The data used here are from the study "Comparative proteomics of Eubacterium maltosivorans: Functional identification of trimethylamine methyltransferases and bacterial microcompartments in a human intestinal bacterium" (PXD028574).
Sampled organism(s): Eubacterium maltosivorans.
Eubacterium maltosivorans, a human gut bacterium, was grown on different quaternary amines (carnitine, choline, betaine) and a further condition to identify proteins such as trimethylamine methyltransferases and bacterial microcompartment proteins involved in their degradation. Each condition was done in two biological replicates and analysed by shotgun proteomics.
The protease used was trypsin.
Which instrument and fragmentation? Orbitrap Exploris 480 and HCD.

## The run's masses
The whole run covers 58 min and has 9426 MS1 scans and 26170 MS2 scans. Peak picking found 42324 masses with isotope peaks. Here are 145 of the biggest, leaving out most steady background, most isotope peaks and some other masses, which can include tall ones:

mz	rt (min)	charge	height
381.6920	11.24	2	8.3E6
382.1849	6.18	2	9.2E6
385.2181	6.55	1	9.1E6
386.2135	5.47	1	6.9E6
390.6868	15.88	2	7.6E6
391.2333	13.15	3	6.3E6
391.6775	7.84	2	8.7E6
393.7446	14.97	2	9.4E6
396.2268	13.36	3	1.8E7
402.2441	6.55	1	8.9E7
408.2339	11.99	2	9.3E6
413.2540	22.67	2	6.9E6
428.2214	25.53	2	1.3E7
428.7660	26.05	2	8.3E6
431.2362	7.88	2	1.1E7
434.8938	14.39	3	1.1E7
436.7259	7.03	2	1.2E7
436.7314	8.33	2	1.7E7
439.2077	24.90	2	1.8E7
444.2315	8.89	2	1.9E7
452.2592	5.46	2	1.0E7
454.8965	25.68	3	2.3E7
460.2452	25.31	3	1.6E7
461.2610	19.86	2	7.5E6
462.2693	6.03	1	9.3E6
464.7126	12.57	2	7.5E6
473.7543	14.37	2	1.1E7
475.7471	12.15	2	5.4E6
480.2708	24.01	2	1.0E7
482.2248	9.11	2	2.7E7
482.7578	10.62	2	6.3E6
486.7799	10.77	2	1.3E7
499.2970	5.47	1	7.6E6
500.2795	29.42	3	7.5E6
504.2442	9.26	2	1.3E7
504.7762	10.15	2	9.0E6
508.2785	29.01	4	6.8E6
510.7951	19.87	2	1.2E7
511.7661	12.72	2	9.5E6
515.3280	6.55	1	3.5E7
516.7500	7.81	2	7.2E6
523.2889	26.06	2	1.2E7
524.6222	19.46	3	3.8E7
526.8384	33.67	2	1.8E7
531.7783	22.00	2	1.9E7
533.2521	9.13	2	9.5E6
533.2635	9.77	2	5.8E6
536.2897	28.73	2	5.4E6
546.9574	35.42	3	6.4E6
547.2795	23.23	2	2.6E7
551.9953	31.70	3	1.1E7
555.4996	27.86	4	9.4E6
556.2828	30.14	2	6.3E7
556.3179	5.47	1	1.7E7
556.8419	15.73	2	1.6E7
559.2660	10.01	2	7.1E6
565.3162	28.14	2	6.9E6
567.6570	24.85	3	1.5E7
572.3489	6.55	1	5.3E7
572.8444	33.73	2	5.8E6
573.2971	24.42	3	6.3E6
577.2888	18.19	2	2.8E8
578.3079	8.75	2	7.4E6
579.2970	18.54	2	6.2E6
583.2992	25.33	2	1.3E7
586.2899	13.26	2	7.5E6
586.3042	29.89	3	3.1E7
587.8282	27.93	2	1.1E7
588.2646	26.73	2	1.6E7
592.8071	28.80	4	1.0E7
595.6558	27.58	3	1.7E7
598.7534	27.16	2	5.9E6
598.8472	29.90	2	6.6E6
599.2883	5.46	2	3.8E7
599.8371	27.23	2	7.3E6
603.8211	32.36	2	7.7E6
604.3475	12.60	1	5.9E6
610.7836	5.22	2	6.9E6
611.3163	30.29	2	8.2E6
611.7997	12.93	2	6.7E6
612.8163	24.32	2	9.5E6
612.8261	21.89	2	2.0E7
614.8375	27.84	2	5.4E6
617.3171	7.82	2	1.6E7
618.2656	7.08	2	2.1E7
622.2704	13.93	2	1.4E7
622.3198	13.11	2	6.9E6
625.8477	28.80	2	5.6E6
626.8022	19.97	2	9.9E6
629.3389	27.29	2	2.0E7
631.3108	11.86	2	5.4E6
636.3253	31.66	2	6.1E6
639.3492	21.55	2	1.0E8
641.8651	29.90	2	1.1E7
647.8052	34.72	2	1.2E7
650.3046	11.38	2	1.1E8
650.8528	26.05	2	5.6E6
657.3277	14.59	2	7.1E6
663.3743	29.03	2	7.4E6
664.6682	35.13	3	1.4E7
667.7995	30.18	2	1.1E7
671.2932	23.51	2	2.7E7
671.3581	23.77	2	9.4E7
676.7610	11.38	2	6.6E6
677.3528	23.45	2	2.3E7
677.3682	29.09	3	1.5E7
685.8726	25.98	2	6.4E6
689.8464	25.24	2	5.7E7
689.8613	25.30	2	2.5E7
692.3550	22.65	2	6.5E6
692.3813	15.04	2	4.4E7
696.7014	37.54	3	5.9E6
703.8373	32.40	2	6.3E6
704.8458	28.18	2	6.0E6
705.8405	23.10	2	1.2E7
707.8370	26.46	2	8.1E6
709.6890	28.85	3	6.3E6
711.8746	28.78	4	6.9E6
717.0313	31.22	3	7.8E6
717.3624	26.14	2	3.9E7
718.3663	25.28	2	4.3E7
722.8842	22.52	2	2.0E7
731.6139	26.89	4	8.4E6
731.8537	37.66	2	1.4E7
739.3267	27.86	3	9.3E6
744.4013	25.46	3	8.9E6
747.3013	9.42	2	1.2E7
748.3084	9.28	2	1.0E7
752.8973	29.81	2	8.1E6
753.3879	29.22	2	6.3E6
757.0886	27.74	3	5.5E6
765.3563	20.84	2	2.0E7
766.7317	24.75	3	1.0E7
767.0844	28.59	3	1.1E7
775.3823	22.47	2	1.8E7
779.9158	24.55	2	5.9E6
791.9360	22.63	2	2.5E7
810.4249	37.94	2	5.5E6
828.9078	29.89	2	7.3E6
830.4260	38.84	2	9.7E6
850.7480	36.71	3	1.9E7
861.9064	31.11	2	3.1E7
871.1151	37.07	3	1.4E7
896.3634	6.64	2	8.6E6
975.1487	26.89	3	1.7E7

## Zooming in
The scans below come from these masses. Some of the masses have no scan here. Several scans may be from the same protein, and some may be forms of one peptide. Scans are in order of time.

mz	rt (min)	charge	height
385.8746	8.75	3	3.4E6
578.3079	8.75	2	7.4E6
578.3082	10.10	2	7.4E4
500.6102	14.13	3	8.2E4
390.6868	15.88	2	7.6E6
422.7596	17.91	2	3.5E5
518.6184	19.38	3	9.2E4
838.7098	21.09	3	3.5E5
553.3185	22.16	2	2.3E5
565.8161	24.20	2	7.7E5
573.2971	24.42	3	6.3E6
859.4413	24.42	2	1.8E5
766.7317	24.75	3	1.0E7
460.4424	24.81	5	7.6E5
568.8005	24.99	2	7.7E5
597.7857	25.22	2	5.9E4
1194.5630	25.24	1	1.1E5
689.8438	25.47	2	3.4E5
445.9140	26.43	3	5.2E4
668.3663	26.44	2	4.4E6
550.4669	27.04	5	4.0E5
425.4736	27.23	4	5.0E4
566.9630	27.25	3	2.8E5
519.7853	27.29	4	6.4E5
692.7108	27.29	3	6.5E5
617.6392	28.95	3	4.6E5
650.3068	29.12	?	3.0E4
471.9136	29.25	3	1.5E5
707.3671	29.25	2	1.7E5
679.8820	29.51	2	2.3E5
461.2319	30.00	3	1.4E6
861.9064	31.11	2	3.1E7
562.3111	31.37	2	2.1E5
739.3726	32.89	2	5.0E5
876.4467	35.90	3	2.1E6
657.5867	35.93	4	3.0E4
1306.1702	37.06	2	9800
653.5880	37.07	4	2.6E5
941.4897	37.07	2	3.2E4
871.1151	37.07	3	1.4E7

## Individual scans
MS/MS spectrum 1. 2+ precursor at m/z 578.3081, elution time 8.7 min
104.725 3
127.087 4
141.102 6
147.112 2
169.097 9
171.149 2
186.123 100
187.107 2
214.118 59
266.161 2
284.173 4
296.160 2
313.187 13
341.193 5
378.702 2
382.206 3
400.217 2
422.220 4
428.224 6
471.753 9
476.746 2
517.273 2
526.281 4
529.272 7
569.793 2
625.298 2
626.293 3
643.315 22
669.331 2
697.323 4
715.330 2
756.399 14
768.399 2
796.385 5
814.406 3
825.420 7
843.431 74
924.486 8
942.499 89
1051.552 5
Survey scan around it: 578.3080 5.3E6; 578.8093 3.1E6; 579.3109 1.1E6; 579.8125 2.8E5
Possible sequences:
  NVVSINTSGHK	99%
Interpreted peaks: 147.11 (y1) | 169.10 (internal VS-H2O) | 186.12 (a2) | 187.11 (internal VS) | 214.12 (b2) | 266.16 (y2-H2O) | 284.17 (y2) | 296.16 (b3-NH3) | 313.19 (b3) | 341.19 (y3) | 378.70 (y7++) | 382.21 (b4-H2O) | 400.22 (b4) | 422.22 (y8++) | 428.22 (y4) | 471.75 (y9++) | 529.27 (y5) | 569.79 (parent-NH3++) | 625.30 (y6-H2O) | 626.29 (y6-NH3) | 643.32 (y6) | 756.40 (y7) | 825.42 (y8-H2O) | 843.43 (y8) | 924.49 (y9-H2O) | 942.50 (y9)

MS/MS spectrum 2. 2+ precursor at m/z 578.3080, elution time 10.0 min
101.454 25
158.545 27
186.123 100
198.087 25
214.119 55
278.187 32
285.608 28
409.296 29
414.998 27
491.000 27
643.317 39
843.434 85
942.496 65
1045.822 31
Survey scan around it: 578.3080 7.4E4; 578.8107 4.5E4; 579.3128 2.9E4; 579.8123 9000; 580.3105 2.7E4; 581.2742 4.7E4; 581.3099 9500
The same precursor as scan 1. Shared peaks include that scan's b2, y6, y8 and y9.
Possible sequences:
  NVVSINTSGHK	90%
Interpreted peaks: 186.12 (a2) | 214.12 (b2) | 643.32 (y6) | 843.43 (y8) | 942.50 (y9)

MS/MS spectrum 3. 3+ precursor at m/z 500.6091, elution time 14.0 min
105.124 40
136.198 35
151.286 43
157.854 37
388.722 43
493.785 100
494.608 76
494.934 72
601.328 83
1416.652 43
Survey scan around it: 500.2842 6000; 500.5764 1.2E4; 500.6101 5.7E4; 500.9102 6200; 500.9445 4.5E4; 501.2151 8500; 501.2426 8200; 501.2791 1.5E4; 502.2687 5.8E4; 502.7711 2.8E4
Possible sequences:
  QAVTNPDRTVASIK	60%
Interpreted peaks: 493.79 (y9++) | 494.61 (parent-H2O+++) | 494.93 (parent-NH3+++) | 601.33 (y11++)

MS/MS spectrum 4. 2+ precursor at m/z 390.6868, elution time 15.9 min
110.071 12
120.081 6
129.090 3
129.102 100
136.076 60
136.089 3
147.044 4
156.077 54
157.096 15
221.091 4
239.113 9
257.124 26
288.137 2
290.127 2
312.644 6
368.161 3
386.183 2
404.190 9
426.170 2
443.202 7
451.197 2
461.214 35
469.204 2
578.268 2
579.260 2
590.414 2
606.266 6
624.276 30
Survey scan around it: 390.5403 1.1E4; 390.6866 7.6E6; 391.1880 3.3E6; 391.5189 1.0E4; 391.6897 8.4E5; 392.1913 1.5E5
Possible sequences:
  GVYGFTH	99%
Interpreted peaks: 110.07 (H immonium) | 120.08 (F immonium) | 129.10 (a2) | 136.08 (Y immonium) | 156.08 (y1) | 157.10 (b2) | 221.09 (internal YG) | 239.11 (y2-H2O) | 257.12 (y2) | 312.64 (y5++) | 368.16 (internal YGF) | 386.18 (y3-H2O) | 404.19 (y3) | 443.20 (y4-H2O) | 461.21 (y4) | 469.20 (internal YGFT) | 606.27 (y5-H2O) | 624.28 (y5)

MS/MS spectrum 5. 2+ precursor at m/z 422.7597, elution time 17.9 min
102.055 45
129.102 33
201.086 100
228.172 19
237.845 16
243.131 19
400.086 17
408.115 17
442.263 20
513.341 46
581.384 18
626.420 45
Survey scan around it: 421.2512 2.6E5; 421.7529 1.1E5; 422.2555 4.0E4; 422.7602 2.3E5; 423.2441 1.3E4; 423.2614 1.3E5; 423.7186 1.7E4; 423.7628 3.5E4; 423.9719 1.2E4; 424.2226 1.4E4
Possible sequences:
  VKITAIEA	80%
Interpreted peaks: 102.06 (E immonium) | 201.09 (y2-H2O) | 228.17 (b2) | 513.34 (b5) | 626.42 (b6)

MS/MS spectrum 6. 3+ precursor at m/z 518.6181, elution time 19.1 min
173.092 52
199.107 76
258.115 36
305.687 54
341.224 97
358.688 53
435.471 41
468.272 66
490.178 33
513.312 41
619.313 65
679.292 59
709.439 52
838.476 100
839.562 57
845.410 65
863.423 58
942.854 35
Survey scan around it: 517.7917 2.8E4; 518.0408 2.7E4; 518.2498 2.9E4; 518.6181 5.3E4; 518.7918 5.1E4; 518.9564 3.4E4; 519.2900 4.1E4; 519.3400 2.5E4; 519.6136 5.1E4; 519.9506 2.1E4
Possible sequences:
  LRKDPVEPE(-h2o)VAYR	35%
Interpreted peaks: 305.69 (b5++) | 358.69 (y6++) | 468.27 (b8++) | 513.31 (b4) | 619.31 (y5) | 709.44 (b6) | 838.48 (b7) | 845.41 (y7)

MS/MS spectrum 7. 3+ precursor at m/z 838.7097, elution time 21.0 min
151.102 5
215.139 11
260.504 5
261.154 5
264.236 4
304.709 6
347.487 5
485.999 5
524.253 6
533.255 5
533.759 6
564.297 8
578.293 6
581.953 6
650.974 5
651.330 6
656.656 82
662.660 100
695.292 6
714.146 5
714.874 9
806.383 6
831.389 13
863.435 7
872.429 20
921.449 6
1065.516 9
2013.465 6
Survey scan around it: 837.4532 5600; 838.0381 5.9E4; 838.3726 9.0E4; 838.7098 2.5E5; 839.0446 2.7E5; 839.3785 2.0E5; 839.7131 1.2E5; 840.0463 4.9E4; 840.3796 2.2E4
Possible sequences: not identified

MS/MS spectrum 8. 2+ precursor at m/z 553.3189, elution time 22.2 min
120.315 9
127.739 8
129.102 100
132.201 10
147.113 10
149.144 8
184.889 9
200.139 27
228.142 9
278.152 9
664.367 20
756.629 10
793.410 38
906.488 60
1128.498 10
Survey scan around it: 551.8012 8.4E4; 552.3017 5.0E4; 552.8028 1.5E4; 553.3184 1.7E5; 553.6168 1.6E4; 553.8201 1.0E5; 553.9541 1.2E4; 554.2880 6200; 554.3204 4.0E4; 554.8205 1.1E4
Possible sequences:
  AKIELSSVMK	99%
Interpreted peaks: 129.10 (y1-H2O) | 147.11 (y1) | 200.14 (b2) | 278.15 (y2) | 664.37 (y6) | 793.41 (y7) | 906.49 (y8)

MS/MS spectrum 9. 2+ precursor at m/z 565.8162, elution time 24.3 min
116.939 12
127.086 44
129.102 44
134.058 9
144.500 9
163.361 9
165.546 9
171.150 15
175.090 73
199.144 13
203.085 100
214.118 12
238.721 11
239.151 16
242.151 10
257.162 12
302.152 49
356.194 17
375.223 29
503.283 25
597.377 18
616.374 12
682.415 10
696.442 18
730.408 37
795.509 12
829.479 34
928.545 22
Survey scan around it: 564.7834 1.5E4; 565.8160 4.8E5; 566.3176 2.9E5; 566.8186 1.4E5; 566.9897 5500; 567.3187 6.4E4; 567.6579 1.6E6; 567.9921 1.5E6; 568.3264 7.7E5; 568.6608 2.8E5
Possible sequences:
  AMVVNIQKID	99%
Interpreted peaks: 171.15 (internal VV-CO) | 175.09 (a2) | 199.14 (internal VV) | 203.09 (b2) | 214.12 (internal VN) | 242.15 (internal IQ) | 257.16 (internal QK) | 302.15 (b3) | 356.19 (internal NIQ) | 375.22 (y3) | 503.28 (y4) | 616.37 (y5) | 730.41 (y6) | 829.48 (y7) | 928.55 (y8)

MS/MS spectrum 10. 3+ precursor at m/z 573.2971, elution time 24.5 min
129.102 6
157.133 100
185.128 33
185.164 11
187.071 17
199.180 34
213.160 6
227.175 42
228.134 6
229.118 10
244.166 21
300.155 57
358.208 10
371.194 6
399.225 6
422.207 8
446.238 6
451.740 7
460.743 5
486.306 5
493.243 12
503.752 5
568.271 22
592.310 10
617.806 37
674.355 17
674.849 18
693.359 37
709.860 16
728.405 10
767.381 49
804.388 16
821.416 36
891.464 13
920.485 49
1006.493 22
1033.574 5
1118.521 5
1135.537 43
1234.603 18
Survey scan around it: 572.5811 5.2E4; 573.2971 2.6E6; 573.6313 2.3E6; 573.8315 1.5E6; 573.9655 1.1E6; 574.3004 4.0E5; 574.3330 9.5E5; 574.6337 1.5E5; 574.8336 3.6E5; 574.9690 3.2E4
Possible sequences:
  ALDALVEDYNQKNPK	99%
Interpreted peaks: 129.10 (y1-H2O) | 157.13 (a2) | 185.13 (b2) | 185.16 (internal LV-CO) | 187.07 (internal DA) | 213.16 (internal LV) | 229.12 (internal LD) | 244.17 (y2) | 300.16 (b3) | 358.21 (y3) | 371.19 (b4) | 399.23 (internal DALV) | 446.24 (y7++) | 486.31 (y4) | 503.75 (y8++) | 568.27 (y9++) | 617.81 (y10++) | 674.36 (y11++) | 709.86 (y12++) | 728.41 (y6) | 767.38 (y13++) | 891.46 (y7) | 1006.49 (y8) | 1118.52 (y9-NH3) | 1135.54 (y9) | 1234.60 (y10)

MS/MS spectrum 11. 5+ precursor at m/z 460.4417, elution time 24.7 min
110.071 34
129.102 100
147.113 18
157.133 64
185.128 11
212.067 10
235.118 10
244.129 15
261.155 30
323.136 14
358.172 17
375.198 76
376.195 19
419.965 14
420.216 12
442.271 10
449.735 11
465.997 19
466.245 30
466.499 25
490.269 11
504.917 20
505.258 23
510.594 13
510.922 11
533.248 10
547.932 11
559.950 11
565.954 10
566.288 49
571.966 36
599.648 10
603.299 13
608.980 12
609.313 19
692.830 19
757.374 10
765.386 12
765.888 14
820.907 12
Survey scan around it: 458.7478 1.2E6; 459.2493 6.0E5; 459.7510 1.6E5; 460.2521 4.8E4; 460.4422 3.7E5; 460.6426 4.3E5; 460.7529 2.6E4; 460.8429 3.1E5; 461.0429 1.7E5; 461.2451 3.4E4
Possible sequences:
  AIKELDEAHILPHGGDQVNNK	90%
Interpreted peaks: 110.07 (H immonium) | 129.10 (y1-H2O) | 147.11 (y1) | 157.13 (a2) | 185.13 (b2) | 244.13 (y2-NH3) | 261.16 (y2) | 358.17 (y3-NH3) | 375.20 (y3) | 442.27 (b4) | 566.29 (b16+++) | 608.98 (b17+++) | 609.31 (b17+++ iso1)

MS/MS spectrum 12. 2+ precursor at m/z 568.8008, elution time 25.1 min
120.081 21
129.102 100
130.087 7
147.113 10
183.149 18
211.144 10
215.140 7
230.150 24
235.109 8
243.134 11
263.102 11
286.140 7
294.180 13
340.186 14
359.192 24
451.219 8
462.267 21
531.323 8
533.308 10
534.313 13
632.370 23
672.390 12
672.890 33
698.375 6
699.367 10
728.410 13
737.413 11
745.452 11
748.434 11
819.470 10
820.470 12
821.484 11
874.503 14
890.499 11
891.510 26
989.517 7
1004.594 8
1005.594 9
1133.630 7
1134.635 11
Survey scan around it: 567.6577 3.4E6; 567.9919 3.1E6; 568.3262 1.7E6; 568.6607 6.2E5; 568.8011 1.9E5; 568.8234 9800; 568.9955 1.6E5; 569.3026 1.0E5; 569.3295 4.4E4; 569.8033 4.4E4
Possible sequences:
  FDELTSGLVR	99%
Interpreted peaks: 120.08 (F immonium) | 235.11 (a2) | 263.10 (b2) | 531.32 (y5) | 632.37 (y6) | 745.45 (y7) | 874.50 (y8) | 989.52 (y9)
Probable second peptide in the scan: TKEPIEIAASKAPAFK, 3+, precursor 567.66. Ions: 147.11 (y1) | 230.15 (b2) | 294.18 (y2) | 359.19 (b3) | 462.27 (y4) | 533.31 (y5) | 698.38 (b6) | 748.43 (y7) | 819.47 (y8)

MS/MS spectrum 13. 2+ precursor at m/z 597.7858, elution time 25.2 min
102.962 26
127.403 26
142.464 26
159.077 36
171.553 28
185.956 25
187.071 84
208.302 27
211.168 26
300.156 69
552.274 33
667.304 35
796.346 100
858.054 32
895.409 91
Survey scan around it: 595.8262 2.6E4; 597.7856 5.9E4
Possible sequences:
  DALVEDYNQK	99%
Interpreted peaks: 159.08 (a2) | 187.07 (b2) | 300.16 (b3) | 552.27 (y4) | 667.30 (y5) | 796.35 (y6) | 895.41 (y7)

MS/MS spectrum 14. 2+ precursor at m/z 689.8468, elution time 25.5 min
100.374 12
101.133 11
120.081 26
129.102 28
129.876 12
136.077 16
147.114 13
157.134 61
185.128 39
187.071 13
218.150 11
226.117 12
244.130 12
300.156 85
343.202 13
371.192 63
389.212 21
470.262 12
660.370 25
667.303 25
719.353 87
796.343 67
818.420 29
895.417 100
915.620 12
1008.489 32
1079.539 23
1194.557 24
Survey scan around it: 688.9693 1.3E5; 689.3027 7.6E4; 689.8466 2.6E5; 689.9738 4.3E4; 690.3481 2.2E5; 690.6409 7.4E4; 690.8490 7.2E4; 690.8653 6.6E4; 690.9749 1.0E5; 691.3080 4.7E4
Relative to scan 13, the neutral mass is about 184.12 Da heavier. The peaks in common include scan 13's y5, y6 and y7. Shifted by that mass: that scan's b2 to 371.19 (b4 here).
Possible sequences:
  ALDALVEDYNQK	99%
Interpreted peaks: 129.10 (y1-H2O) | 136.08 (Y immonium) | 147.11 (y1) | 157.13 (a2) | 185.13 (b2) | 187.07 (internal DA) | 300.16 (b3) | 371.19 (b4) | 389.21 (y3) | 667.30 (y5) | 796.34 (y6) | 895.42 (y7) | 1008.49 (y8) | 1079.54 (y9) | 1194.56 (y10)

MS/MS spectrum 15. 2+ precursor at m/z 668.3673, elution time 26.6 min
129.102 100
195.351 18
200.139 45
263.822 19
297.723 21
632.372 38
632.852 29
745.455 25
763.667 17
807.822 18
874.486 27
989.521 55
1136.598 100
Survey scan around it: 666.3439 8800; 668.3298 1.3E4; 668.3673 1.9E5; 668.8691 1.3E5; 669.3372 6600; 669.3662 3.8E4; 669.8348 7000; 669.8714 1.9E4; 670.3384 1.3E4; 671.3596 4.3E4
Relative to scan 12, this peptide measures about 199.13 Da heavier. Recurring here: that scan's y6, y7, y8 and y9.
Possible sequences:
  AKFDELTSGLVR	99%
Interpreted peaks: 200.14 (b2) | 632.37 (y6) | 632.85 (y11++) | 745.46 (y7) | 874.49 (y8) | 989.52 (y9) | 1136.60 (y10)

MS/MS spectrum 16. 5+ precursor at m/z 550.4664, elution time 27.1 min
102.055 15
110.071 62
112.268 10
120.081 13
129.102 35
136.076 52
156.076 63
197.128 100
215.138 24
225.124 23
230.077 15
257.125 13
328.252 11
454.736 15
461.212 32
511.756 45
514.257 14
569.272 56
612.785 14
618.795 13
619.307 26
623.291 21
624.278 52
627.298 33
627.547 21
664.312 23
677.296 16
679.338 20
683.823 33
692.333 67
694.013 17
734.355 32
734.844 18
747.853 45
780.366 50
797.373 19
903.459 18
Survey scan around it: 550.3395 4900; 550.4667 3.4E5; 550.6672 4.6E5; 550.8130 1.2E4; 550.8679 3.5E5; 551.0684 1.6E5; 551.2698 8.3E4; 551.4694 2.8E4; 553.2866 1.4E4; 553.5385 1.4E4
Relative to scan 4, the neutral mass is about 1967.94 Da heavier. The peaks in common include that scan's y1, y2, y4 and y5.
Possible sequences:
  ELDEAHILPHGGDQVN(deam)NKGVYGFTH	65%
  ELDEAHILPHGGDQVNN(deam)KGVYGFTH	25%
Interpreted peaks (best match): 102.06 (a1) | 110.07 (H immonium) | 120.08 (F immonium) | 136.08 (Y immonium) | 156.08 (y1) | 215.14 (a2) | 225.12 (b2-H2O) | 230.08 (internal N(deam)N) | 257.13 (y2) | 454.74 (y8++) | 461.21 (y4) | 511.76 (y9++) | 569.27 (y10++) | 618.80 (y11++) | 624.28 (y5) | 677.30 (b6-H2O) | 683.82 (b13-H2O++) | 747.85 (b14-H2O++) | 780.37 (y7) | 797.37 (y15++) | 903.46 (b8-H2O)

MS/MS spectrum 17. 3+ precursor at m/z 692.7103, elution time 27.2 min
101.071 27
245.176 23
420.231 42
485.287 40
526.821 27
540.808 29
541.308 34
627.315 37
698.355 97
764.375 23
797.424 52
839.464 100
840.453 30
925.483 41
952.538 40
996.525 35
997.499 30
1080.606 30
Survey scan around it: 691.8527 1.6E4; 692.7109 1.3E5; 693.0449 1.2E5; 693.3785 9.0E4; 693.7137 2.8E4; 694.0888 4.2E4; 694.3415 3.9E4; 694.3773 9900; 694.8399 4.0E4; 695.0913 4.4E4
Possible sequences:
  IRPETLELQAQVAESVHR	90%
Interpreted peaks: 101.07 (Q immonium) | 420.23 (b7++) | 540.81 (b9++) | 541.31 (b9++ iso1) | 627.32 (y5) | 698.36 (y6) | 797.42 (y7) | 839.46 (b7) | 925.48 (y8) | 952.54 (b8) | 996.53 (y9) | 1080.61 (b9)

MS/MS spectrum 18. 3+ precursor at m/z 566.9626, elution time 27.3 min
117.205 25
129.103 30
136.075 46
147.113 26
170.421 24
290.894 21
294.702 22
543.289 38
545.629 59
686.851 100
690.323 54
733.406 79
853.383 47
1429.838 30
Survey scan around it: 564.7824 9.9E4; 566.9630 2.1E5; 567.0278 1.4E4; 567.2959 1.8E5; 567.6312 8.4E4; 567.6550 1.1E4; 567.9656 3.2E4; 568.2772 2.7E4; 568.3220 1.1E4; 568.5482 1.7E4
Possible sequences:
  TRDVAM(ox)YISKELEK	90%
Interpreted peaks: 129.10 (y1-H2O) | 136.08 (Y immonium) | 147.11 (y1) | 543.29 (b5) | 545.63 (parent-CH4SO+++) | 690.32 (b6) | 733.41 (y6) | 853.38 (b7)

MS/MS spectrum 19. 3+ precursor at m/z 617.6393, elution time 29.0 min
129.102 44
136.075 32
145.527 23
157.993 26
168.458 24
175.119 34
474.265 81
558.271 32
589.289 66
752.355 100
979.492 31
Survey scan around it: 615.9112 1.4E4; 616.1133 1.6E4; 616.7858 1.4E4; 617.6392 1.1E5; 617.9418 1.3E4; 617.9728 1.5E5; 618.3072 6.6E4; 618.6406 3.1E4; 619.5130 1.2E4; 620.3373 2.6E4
Possible sequences:
  KDANKEWNLYDLADR	90%
Interpreted peaks: 136.08 (Y immonium) | 175.12 (y1) | 474.27 (y4) | 589.29 (y5) | 752.36 (y6) | 979.49 (y8)

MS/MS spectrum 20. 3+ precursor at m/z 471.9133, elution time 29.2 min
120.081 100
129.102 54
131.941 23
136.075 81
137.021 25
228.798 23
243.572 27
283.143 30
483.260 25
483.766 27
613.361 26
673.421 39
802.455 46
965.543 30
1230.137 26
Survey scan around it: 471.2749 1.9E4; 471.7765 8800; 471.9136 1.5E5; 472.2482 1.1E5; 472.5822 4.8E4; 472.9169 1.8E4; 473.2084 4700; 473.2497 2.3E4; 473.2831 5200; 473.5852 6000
Possible sequences:
  ETAFYEDILGKK	90%
Interpreted peaks: 120.08 (F immonium) | 129.10 (y1-H2O) | 136.08 (Y immonium) | 483.26 (y8++) | 483.77 (y8++ iso1) | 673.42 (y6) | 802.46 (y7) | 965.54 (y8)

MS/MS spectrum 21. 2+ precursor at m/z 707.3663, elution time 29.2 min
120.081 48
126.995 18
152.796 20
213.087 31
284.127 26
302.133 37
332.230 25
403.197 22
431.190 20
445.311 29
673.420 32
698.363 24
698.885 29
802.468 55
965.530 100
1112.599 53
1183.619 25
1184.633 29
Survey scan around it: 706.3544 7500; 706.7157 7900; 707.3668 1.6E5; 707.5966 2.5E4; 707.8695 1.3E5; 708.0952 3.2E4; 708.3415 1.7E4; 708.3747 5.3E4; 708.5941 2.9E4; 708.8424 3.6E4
Same neutral mass as scan 20, at another charge and at about the same time. Shared peaks include scan 20's y6, y7 and y8.
Possible sequences:
  ETAFYEDILGKK	99%
Interpreted peaks: 120.08 (F immonium) | 213.09 (b2-H2O) | 284.13 (b3-H2O) | 302.13 (b3) | 332.23 (y3) | 431.19 (b4-H2O) | 445.31 (y4) | 673.42 (y6) | 698.36 (parent-H2O++) | 802.47 (y7) | 965.53 (y8) | 1112.60 (y9) | 1183.62 (y10) | 1184.63 (y10 iso1)

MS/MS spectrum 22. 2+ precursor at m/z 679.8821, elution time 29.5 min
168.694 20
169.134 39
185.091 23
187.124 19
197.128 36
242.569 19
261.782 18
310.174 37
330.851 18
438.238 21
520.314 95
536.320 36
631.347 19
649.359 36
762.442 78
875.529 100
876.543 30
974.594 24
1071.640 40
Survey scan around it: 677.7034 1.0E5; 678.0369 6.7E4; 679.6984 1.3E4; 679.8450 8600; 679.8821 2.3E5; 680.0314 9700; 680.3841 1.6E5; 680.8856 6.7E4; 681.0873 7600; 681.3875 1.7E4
Possible sequences:
  EASPVLLEPIYK	99%
Interpreted peaks: 169.13 (internal PV-CO) | 185.09 (internal SP) | 197.13 (internal PV) | 310.17 (y2) | 520.31 (y4) | 536.32 (y9++) | 631.35 (y5-H2O) | 649.36 (y5) | 762.44 (y6) | 875.53 (y7) | 974.59 (y8) | 1071.64 (y9)

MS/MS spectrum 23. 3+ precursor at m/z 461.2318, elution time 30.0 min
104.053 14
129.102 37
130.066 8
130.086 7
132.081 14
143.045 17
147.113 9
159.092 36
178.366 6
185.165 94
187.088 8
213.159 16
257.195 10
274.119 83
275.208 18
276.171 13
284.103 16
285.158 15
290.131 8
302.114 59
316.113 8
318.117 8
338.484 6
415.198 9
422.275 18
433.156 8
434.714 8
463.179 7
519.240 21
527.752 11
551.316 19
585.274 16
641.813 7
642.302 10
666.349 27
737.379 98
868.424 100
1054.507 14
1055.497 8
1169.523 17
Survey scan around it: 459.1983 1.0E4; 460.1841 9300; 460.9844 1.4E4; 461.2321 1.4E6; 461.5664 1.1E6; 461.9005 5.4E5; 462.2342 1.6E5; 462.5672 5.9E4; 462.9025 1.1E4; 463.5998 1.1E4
Possible sequences:
  VIDWMADEFKK	99%
Interpreted peaks: 104.05 (M immonium) | 129.10 (y1-H2O) | 130.09 (y1-NH3) | 147.11 (y1) | 159.09 (W immonium) | 185.17 (a2) | 213.16 (b2) | 257.20 (y2-H2O) | 274.12 (internal DW-CO) | 275.21 (y2) | 276.17 (internal FK) | 302.11 (internal DW) | 316.11 (internal ADE) | 415.20 (internal IDW) | 422.28 (y3) | 433.16 (internal DWM) | 434.71 (y7++) | 463.18 (internal ADEF) | 519.24 (y8-NH3++) | 527.75 (y8++) | 551.32 (y4) | 585.27 (y9++) | 641.81 (y10++) | 666.35 (y5) | 737.38 (y6) | 868.42 (y7) | 1054.51 (y8) | 1169.52 (y9)

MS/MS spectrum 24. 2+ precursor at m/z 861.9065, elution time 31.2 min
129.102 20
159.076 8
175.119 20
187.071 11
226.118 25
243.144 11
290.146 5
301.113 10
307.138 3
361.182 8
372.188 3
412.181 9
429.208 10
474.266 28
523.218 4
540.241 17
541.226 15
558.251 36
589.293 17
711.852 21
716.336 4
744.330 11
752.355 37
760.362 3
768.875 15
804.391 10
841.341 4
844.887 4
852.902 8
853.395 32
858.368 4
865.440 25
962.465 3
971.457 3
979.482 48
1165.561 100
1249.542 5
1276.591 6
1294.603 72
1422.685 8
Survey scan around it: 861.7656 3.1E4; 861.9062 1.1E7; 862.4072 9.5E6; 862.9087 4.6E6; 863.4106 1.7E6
Compared with scan 19, the neutral mass is about 128.10 Da lighter. The peaks in common include that scan's y1, y4, y5, y6 and y8.
Possible sequences:
  DANKEWNLYDLADR	99%
Interpreted peaks: 159.08 (a2) | 175.12 (y1) | 187.07 (b2) | 243.14 (internal NK) | 290.15 (y2) | 301.11 (b3) | 361.18 (y3) | 372.19 (internal NKE) | 412.18 (b4-NH3) | 429.21 (b4) | 474.27 (y4) | 540.24 (b5-H2O) | 541.23 (b5-NH3) | 558.25 (b5) | 589.29 (y5) | 711.85 (y11++) | 716.34 (a6) | 744.33 (b6) | 752.36 (y6) | 760.36 (y12-NH3++) | 768.88 (y12++) | 804.39 (y13++) | 841.34 (b7-NH3) | 852.90 (parent-H2O++) | 853.40 (parent-NH3++) | 858.37 (b7) | 865.44 (y7) | 971.46 (b8) | 979.48 (y8) | 1165.56 (y9) | 1249.54 (b10) | 1276.59 (y10-H2O) | 1294.60 (y10) | 1422.69 (y11)

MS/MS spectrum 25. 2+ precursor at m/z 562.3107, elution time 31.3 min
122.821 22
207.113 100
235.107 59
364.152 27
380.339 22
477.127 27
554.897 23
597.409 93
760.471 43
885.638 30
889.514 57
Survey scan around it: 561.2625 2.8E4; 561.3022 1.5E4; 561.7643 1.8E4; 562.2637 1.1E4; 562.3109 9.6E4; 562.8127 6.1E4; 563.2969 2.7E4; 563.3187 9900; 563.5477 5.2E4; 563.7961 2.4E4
Possible sequences:
  SFEYPVILR	90%
Interpreted peaks: 207.11 (a2) | 235.11 (b2) | 364.15 (b3) | 597.41 (y5) | 760.47 (y6) | 889.51 (y7)

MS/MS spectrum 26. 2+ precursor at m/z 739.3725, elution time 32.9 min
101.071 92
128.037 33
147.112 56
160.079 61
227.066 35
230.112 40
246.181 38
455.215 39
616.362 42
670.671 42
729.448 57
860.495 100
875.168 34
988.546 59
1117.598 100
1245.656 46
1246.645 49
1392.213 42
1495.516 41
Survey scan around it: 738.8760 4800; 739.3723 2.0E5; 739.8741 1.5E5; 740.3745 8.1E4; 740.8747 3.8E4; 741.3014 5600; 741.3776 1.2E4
Possible sequences:
  MTQEQMLEQIVK	99%
Interpreted peaks: 101.07 (Q immonium) | 147.11 (y1) | 230.11 (internal TQ) | 246.18 (y2) | 616.36 (y5) | 729.45 (y6) | 860.50 (y7) | 988.55 (y8) | 1117.60 (y9) | 1245.66 (y10)

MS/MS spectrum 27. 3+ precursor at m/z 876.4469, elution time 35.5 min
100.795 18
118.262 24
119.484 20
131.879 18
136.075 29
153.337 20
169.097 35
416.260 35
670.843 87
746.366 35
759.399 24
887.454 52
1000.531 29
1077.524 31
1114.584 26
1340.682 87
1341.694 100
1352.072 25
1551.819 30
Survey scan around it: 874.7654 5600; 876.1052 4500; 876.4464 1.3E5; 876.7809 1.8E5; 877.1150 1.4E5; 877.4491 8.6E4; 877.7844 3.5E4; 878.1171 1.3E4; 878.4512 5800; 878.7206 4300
Possible sequences:
  M(ox)KGWQVPAYPLPENLQDDIIQR	85%
Interpreted peaks: 136.08 (Y immonium) | 169.10 (internal PA) | 416.26 (y3) | 670.84 (y11++) | 746.37 (b6) | 759.40 (y6) | 887.45 (y7) | 1000.53 (y8) | 1077.52 (b9) | 1114.58 (y9) | 1340.68 (y11) | 1341.69 (y11 iso1)

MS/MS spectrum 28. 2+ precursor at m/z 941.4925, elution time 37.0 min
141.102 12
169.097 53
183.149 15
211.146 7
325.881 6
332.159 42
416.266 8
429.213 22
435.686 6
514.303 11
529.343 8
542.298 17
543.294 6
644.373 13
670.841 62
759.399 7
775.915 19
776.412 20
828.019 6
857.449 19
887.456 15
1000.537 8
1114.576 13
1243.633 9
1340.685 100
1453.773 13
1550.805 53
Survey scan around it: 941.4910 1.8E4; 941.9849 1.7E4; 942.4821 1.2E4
Against scan 27, the neutral mass is about 745.35 Da lighter. Shared peaks include that scan's y3, y6, y7, y8, y9, y11 and y11++.
Possible sequences:
  PAYPLPENLQDDIIQR	99%
Interpreted peaks: 141.10 (a2) | 169.10 (b2) | 183.15 (internal PL-CO) | 211.15 (internal PL) | 332.16 (b3) | 416.27 (y3) | 429.21 (b4) | 514.30 (a5) | 529.34 (y4) | 542.30 (b5) | 644.37 (y5) | 670.84 (y11++) | 759.40 (y6) | 775.92 (y13++) | 776.41 (y13++ iso1) | 857.45 (y14++) | 887.46 (y7) | 1000.54 (y8) | 1114.58 (y9) | 1243.63 (y10) | 1340.69 (y11) | 1453.77 (y12) | 1550.81 (y13)

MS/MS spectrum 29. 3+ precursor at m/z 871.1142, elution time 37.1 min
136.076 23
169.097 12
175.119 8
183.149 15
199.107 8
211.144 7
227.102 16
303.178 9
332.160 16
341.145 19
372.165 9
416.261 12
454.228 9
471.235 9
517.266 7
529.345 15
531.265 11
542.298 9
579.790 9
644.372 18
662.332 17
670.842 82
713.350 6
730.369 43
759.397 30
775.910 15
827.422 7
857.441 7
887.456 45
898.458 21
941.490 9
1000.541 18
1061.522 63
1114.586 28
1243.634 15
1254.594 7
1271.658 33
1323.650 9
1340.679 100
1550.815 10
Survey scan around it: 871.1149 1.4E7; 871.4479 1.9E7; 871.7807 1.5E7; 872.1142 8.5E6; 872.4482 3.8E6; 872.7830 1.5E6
Relative to scan 27, the neutral mass is about 16.00 Da lighter. The peaks in common include that scan's y3, y6, y7, y8, y9, y11 and y11++. Moved by the same mass: scan 27's b6 to 730.37, b9 to 1061.52.
Possible sequences:
  MKGWQVPAYPLPENLQDDIIQR	99%
Interpreted peaks: 136.08 (Y immonium) | 169.10 (internal PA) | 175.12 (y1) | 183.15 (internal PL-CO) | 199.11 (internal PE-CO) | 211.14 (internal PL) | 227.10 (internal PE) | 303.18 (y2) | 332.16 (internal PAY) | 341.15 (internal PEN) | 372.17 (internal GWQ) | 416.26 (y3) | 454.23 (internal LPEN) | 471.24 (internal GWQV) | 529.35 (y4) | 531.27 (b9++) | 542.30 (internal PAYPL) | 579.79 (b10++) | 644.37 (y5) | 662.33 (y11-NH3++) | 670.84 (y11++) | 713.35 (b6-NH3) | 730.37 (b6) | 759.40 (y6) | 775.91 (y13++) | 827.42 (b7) | 857.44 (y14++) | 887.46 (y7) | 898.46 (b8) | 941.49 (y16++) | 1000.54 (y8) | 1061.52 (b9) | 1114.59 (y9) | 1243.63 (y10) | 1271.66 (b11) | 1323.65 (y11-NH3) | 1340.68 (y11) | 1550.82 (y13)

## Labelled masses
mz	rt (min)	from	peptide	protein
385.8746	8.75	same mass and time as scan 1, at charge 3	NVVSINTSGHK	Glutamate decarboxylase (A0A4P9CDW7)
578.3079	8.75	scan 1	NVVSINTSGHK	Glutamate decarboxylase (A0A4P9CDW7)
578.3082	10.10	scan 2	NVVSINTSGHK	Glutamate decarboxylase (A0A4P9CDW7)
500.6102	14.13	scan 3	QAVTNPDRTVASIK (uncertain)	dnaK, if the peptide is right
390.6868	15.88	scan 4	GVYGFTH	Glutamate decarboxylase (A0A4P9CDW7)
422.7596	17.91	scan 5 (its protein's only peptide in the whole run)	VKITAIEA (uncertain)	rplU, if the peptide is right (rests on one peptide)
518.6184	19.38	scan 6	LRKDPVEPE(-h2o)VAYR (only a guess)	Glutamate decarboxylase (A0A4P9CDW7), if the peptide is right
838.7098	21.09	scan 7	unknown	-
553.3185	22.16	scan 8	AKIELSSVMK	dnaK
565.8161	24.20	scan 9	AMVVNIQKID	NADP-dependent glyceraldehyde-3-phosphate dehydrogenase (A0A4P9C3U5)
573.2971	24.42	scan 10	ALDALVEDYNQKNPK	Glutamate decarboxylase (A0A4P9CDW7)
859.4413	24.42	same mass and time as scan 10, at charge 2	ALDALVEDYNQKNPK	Glutamate decarboxylase (A0A4P9CDW7)
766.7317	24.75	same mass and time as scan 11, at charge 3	AIKELDEAHILPHGGDQVNNK	Glutamate decarboxylase (A0A4P9CDW7)
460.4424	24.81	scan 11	AIKELDEAHILPHGGDQVNNK	Glutamate decarboxylase (A0A4P9CDW7)
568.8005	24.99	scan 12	FDELTSGLVR	dnaK
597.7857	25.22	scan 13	DALVEDYNQK	Glutamate decarboxylase (A0A4P9CDW7)
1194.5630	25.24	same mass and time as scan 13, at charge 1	DALVEDYNQK	Glutamate decarboxylase (A0A4P9CDW7)
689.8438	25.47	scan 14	ALDALVEDYNQK	Glutamate decarboxylase (A0A4P9CDW7)
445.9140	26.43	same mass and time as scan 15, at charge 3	AKFDELTSGLVR	dnaK
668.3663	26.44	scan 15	AKFDELTSGLVR	dnaK
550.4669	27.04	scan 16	ELDEAHILPHGGDQVN(deam)NKGVYGFTH (site uncertain)	Glutamate decarboxylase (A0A4P9CDW7)
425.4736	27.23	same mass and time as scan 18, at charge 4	TRDVAM(ox)YISKELEK	Glutamate decarboxylase (A0A4P9CDW7)
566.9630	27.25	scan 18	TRDVAM(ox)YISKELEK	Glutamate decarboxylase (A0A4P9CDW7)
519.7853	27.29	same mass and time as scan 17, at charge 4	IRPETLELQAQVAESVHR	pduE
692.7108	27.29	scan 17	IRPETLELQAQVAESVHR	pduE
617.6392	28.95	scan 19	KDANKEWNLYDLADR	Glutamate decarboxylase (A0A4P9CDW7)
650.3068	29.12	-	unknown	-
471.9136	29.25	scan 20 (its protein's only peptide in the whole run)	ETAFYEDILGKK	SEC-C domain-containing protein (A0A4P9CDZ7) (rests on one peptide)
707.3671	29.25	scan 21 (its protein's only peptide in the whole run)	ETAFYEDILGKK	SEC-C domain-containing protein (A0A4P9CDZ7) (rests on one peptide)
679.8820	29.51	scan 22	EASPVLLEPIYK	fusA
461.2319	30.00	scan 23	VIDWMADEFKK	dnaK
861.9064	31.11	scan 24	DANKEWNLYDLADR	Glutamate decarboxylase (A0A4P9CDW7)
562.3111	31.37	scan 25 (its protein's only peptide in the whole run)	SFEYPVILR	GMP synthase (glutamine-hydrolyzing) (A0A4V1GM36) (rests on one peptide)
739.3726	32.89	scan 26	MTQEQMLEQIVK	pduE
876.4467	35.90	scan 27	M(ox)KGWQVPAYPLPENLQDDIIQR	Glutamate decarboxylase (A0A4P9CDW7)
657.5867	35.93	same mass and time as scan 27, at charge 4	M(ox)KGWQVPAYPLPENLQDDIIQR	Glutamate decarboxylase (A0A4P9CDW7)
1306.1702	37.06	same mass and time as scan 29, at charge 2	MKGWQVPAYPLPENLQDDIIQR	Glutamate decarboxylase (A0A4P9CDW7)
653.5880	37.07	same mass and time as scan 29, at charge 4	MKGWQVPAYPLPENLQDDIIQR	Glutamate decarboxylase (A0A4P9CDW7)
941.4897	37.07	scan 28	PAYPLPENLQDDIIQR	Glutamate decarboxylase (A0A4P9CDW7)
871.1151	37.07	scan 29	MKGWQVPAYPLPENLQDDIIQR	Glutamate decarboxylase (A0A4P9CDW7)

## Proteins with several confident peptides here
- Scans 1, 2, 4, 10, 11, 13, 14, 16, 18, 19, 24, 27, 28 and 29: 12 peptides of Glutamate decarboxylase (CPZ25_017700, A0A4P9CDW7). These scans cover residues 225-239, 270-280, 350-363, 385-399, 402-423 and 445-472 of its 472 residues. Scan 6 may belong here too.
- Scans 8, 12, 15 and 23: 4 peptides of Chaperone protein DnaK (dnaK, A0A4P9CEY8). These scans cover residues 209-219, 242-251 and 276-287 of its 611 residues. Scan 3 may belong here too.
- Scans 17 and 26: 2 peptides of Propanediol dehydratase small subunit PduE (pduE, A0A4V1GM22). These scans cover residues 1-12 and 77-94 of its 169 residues.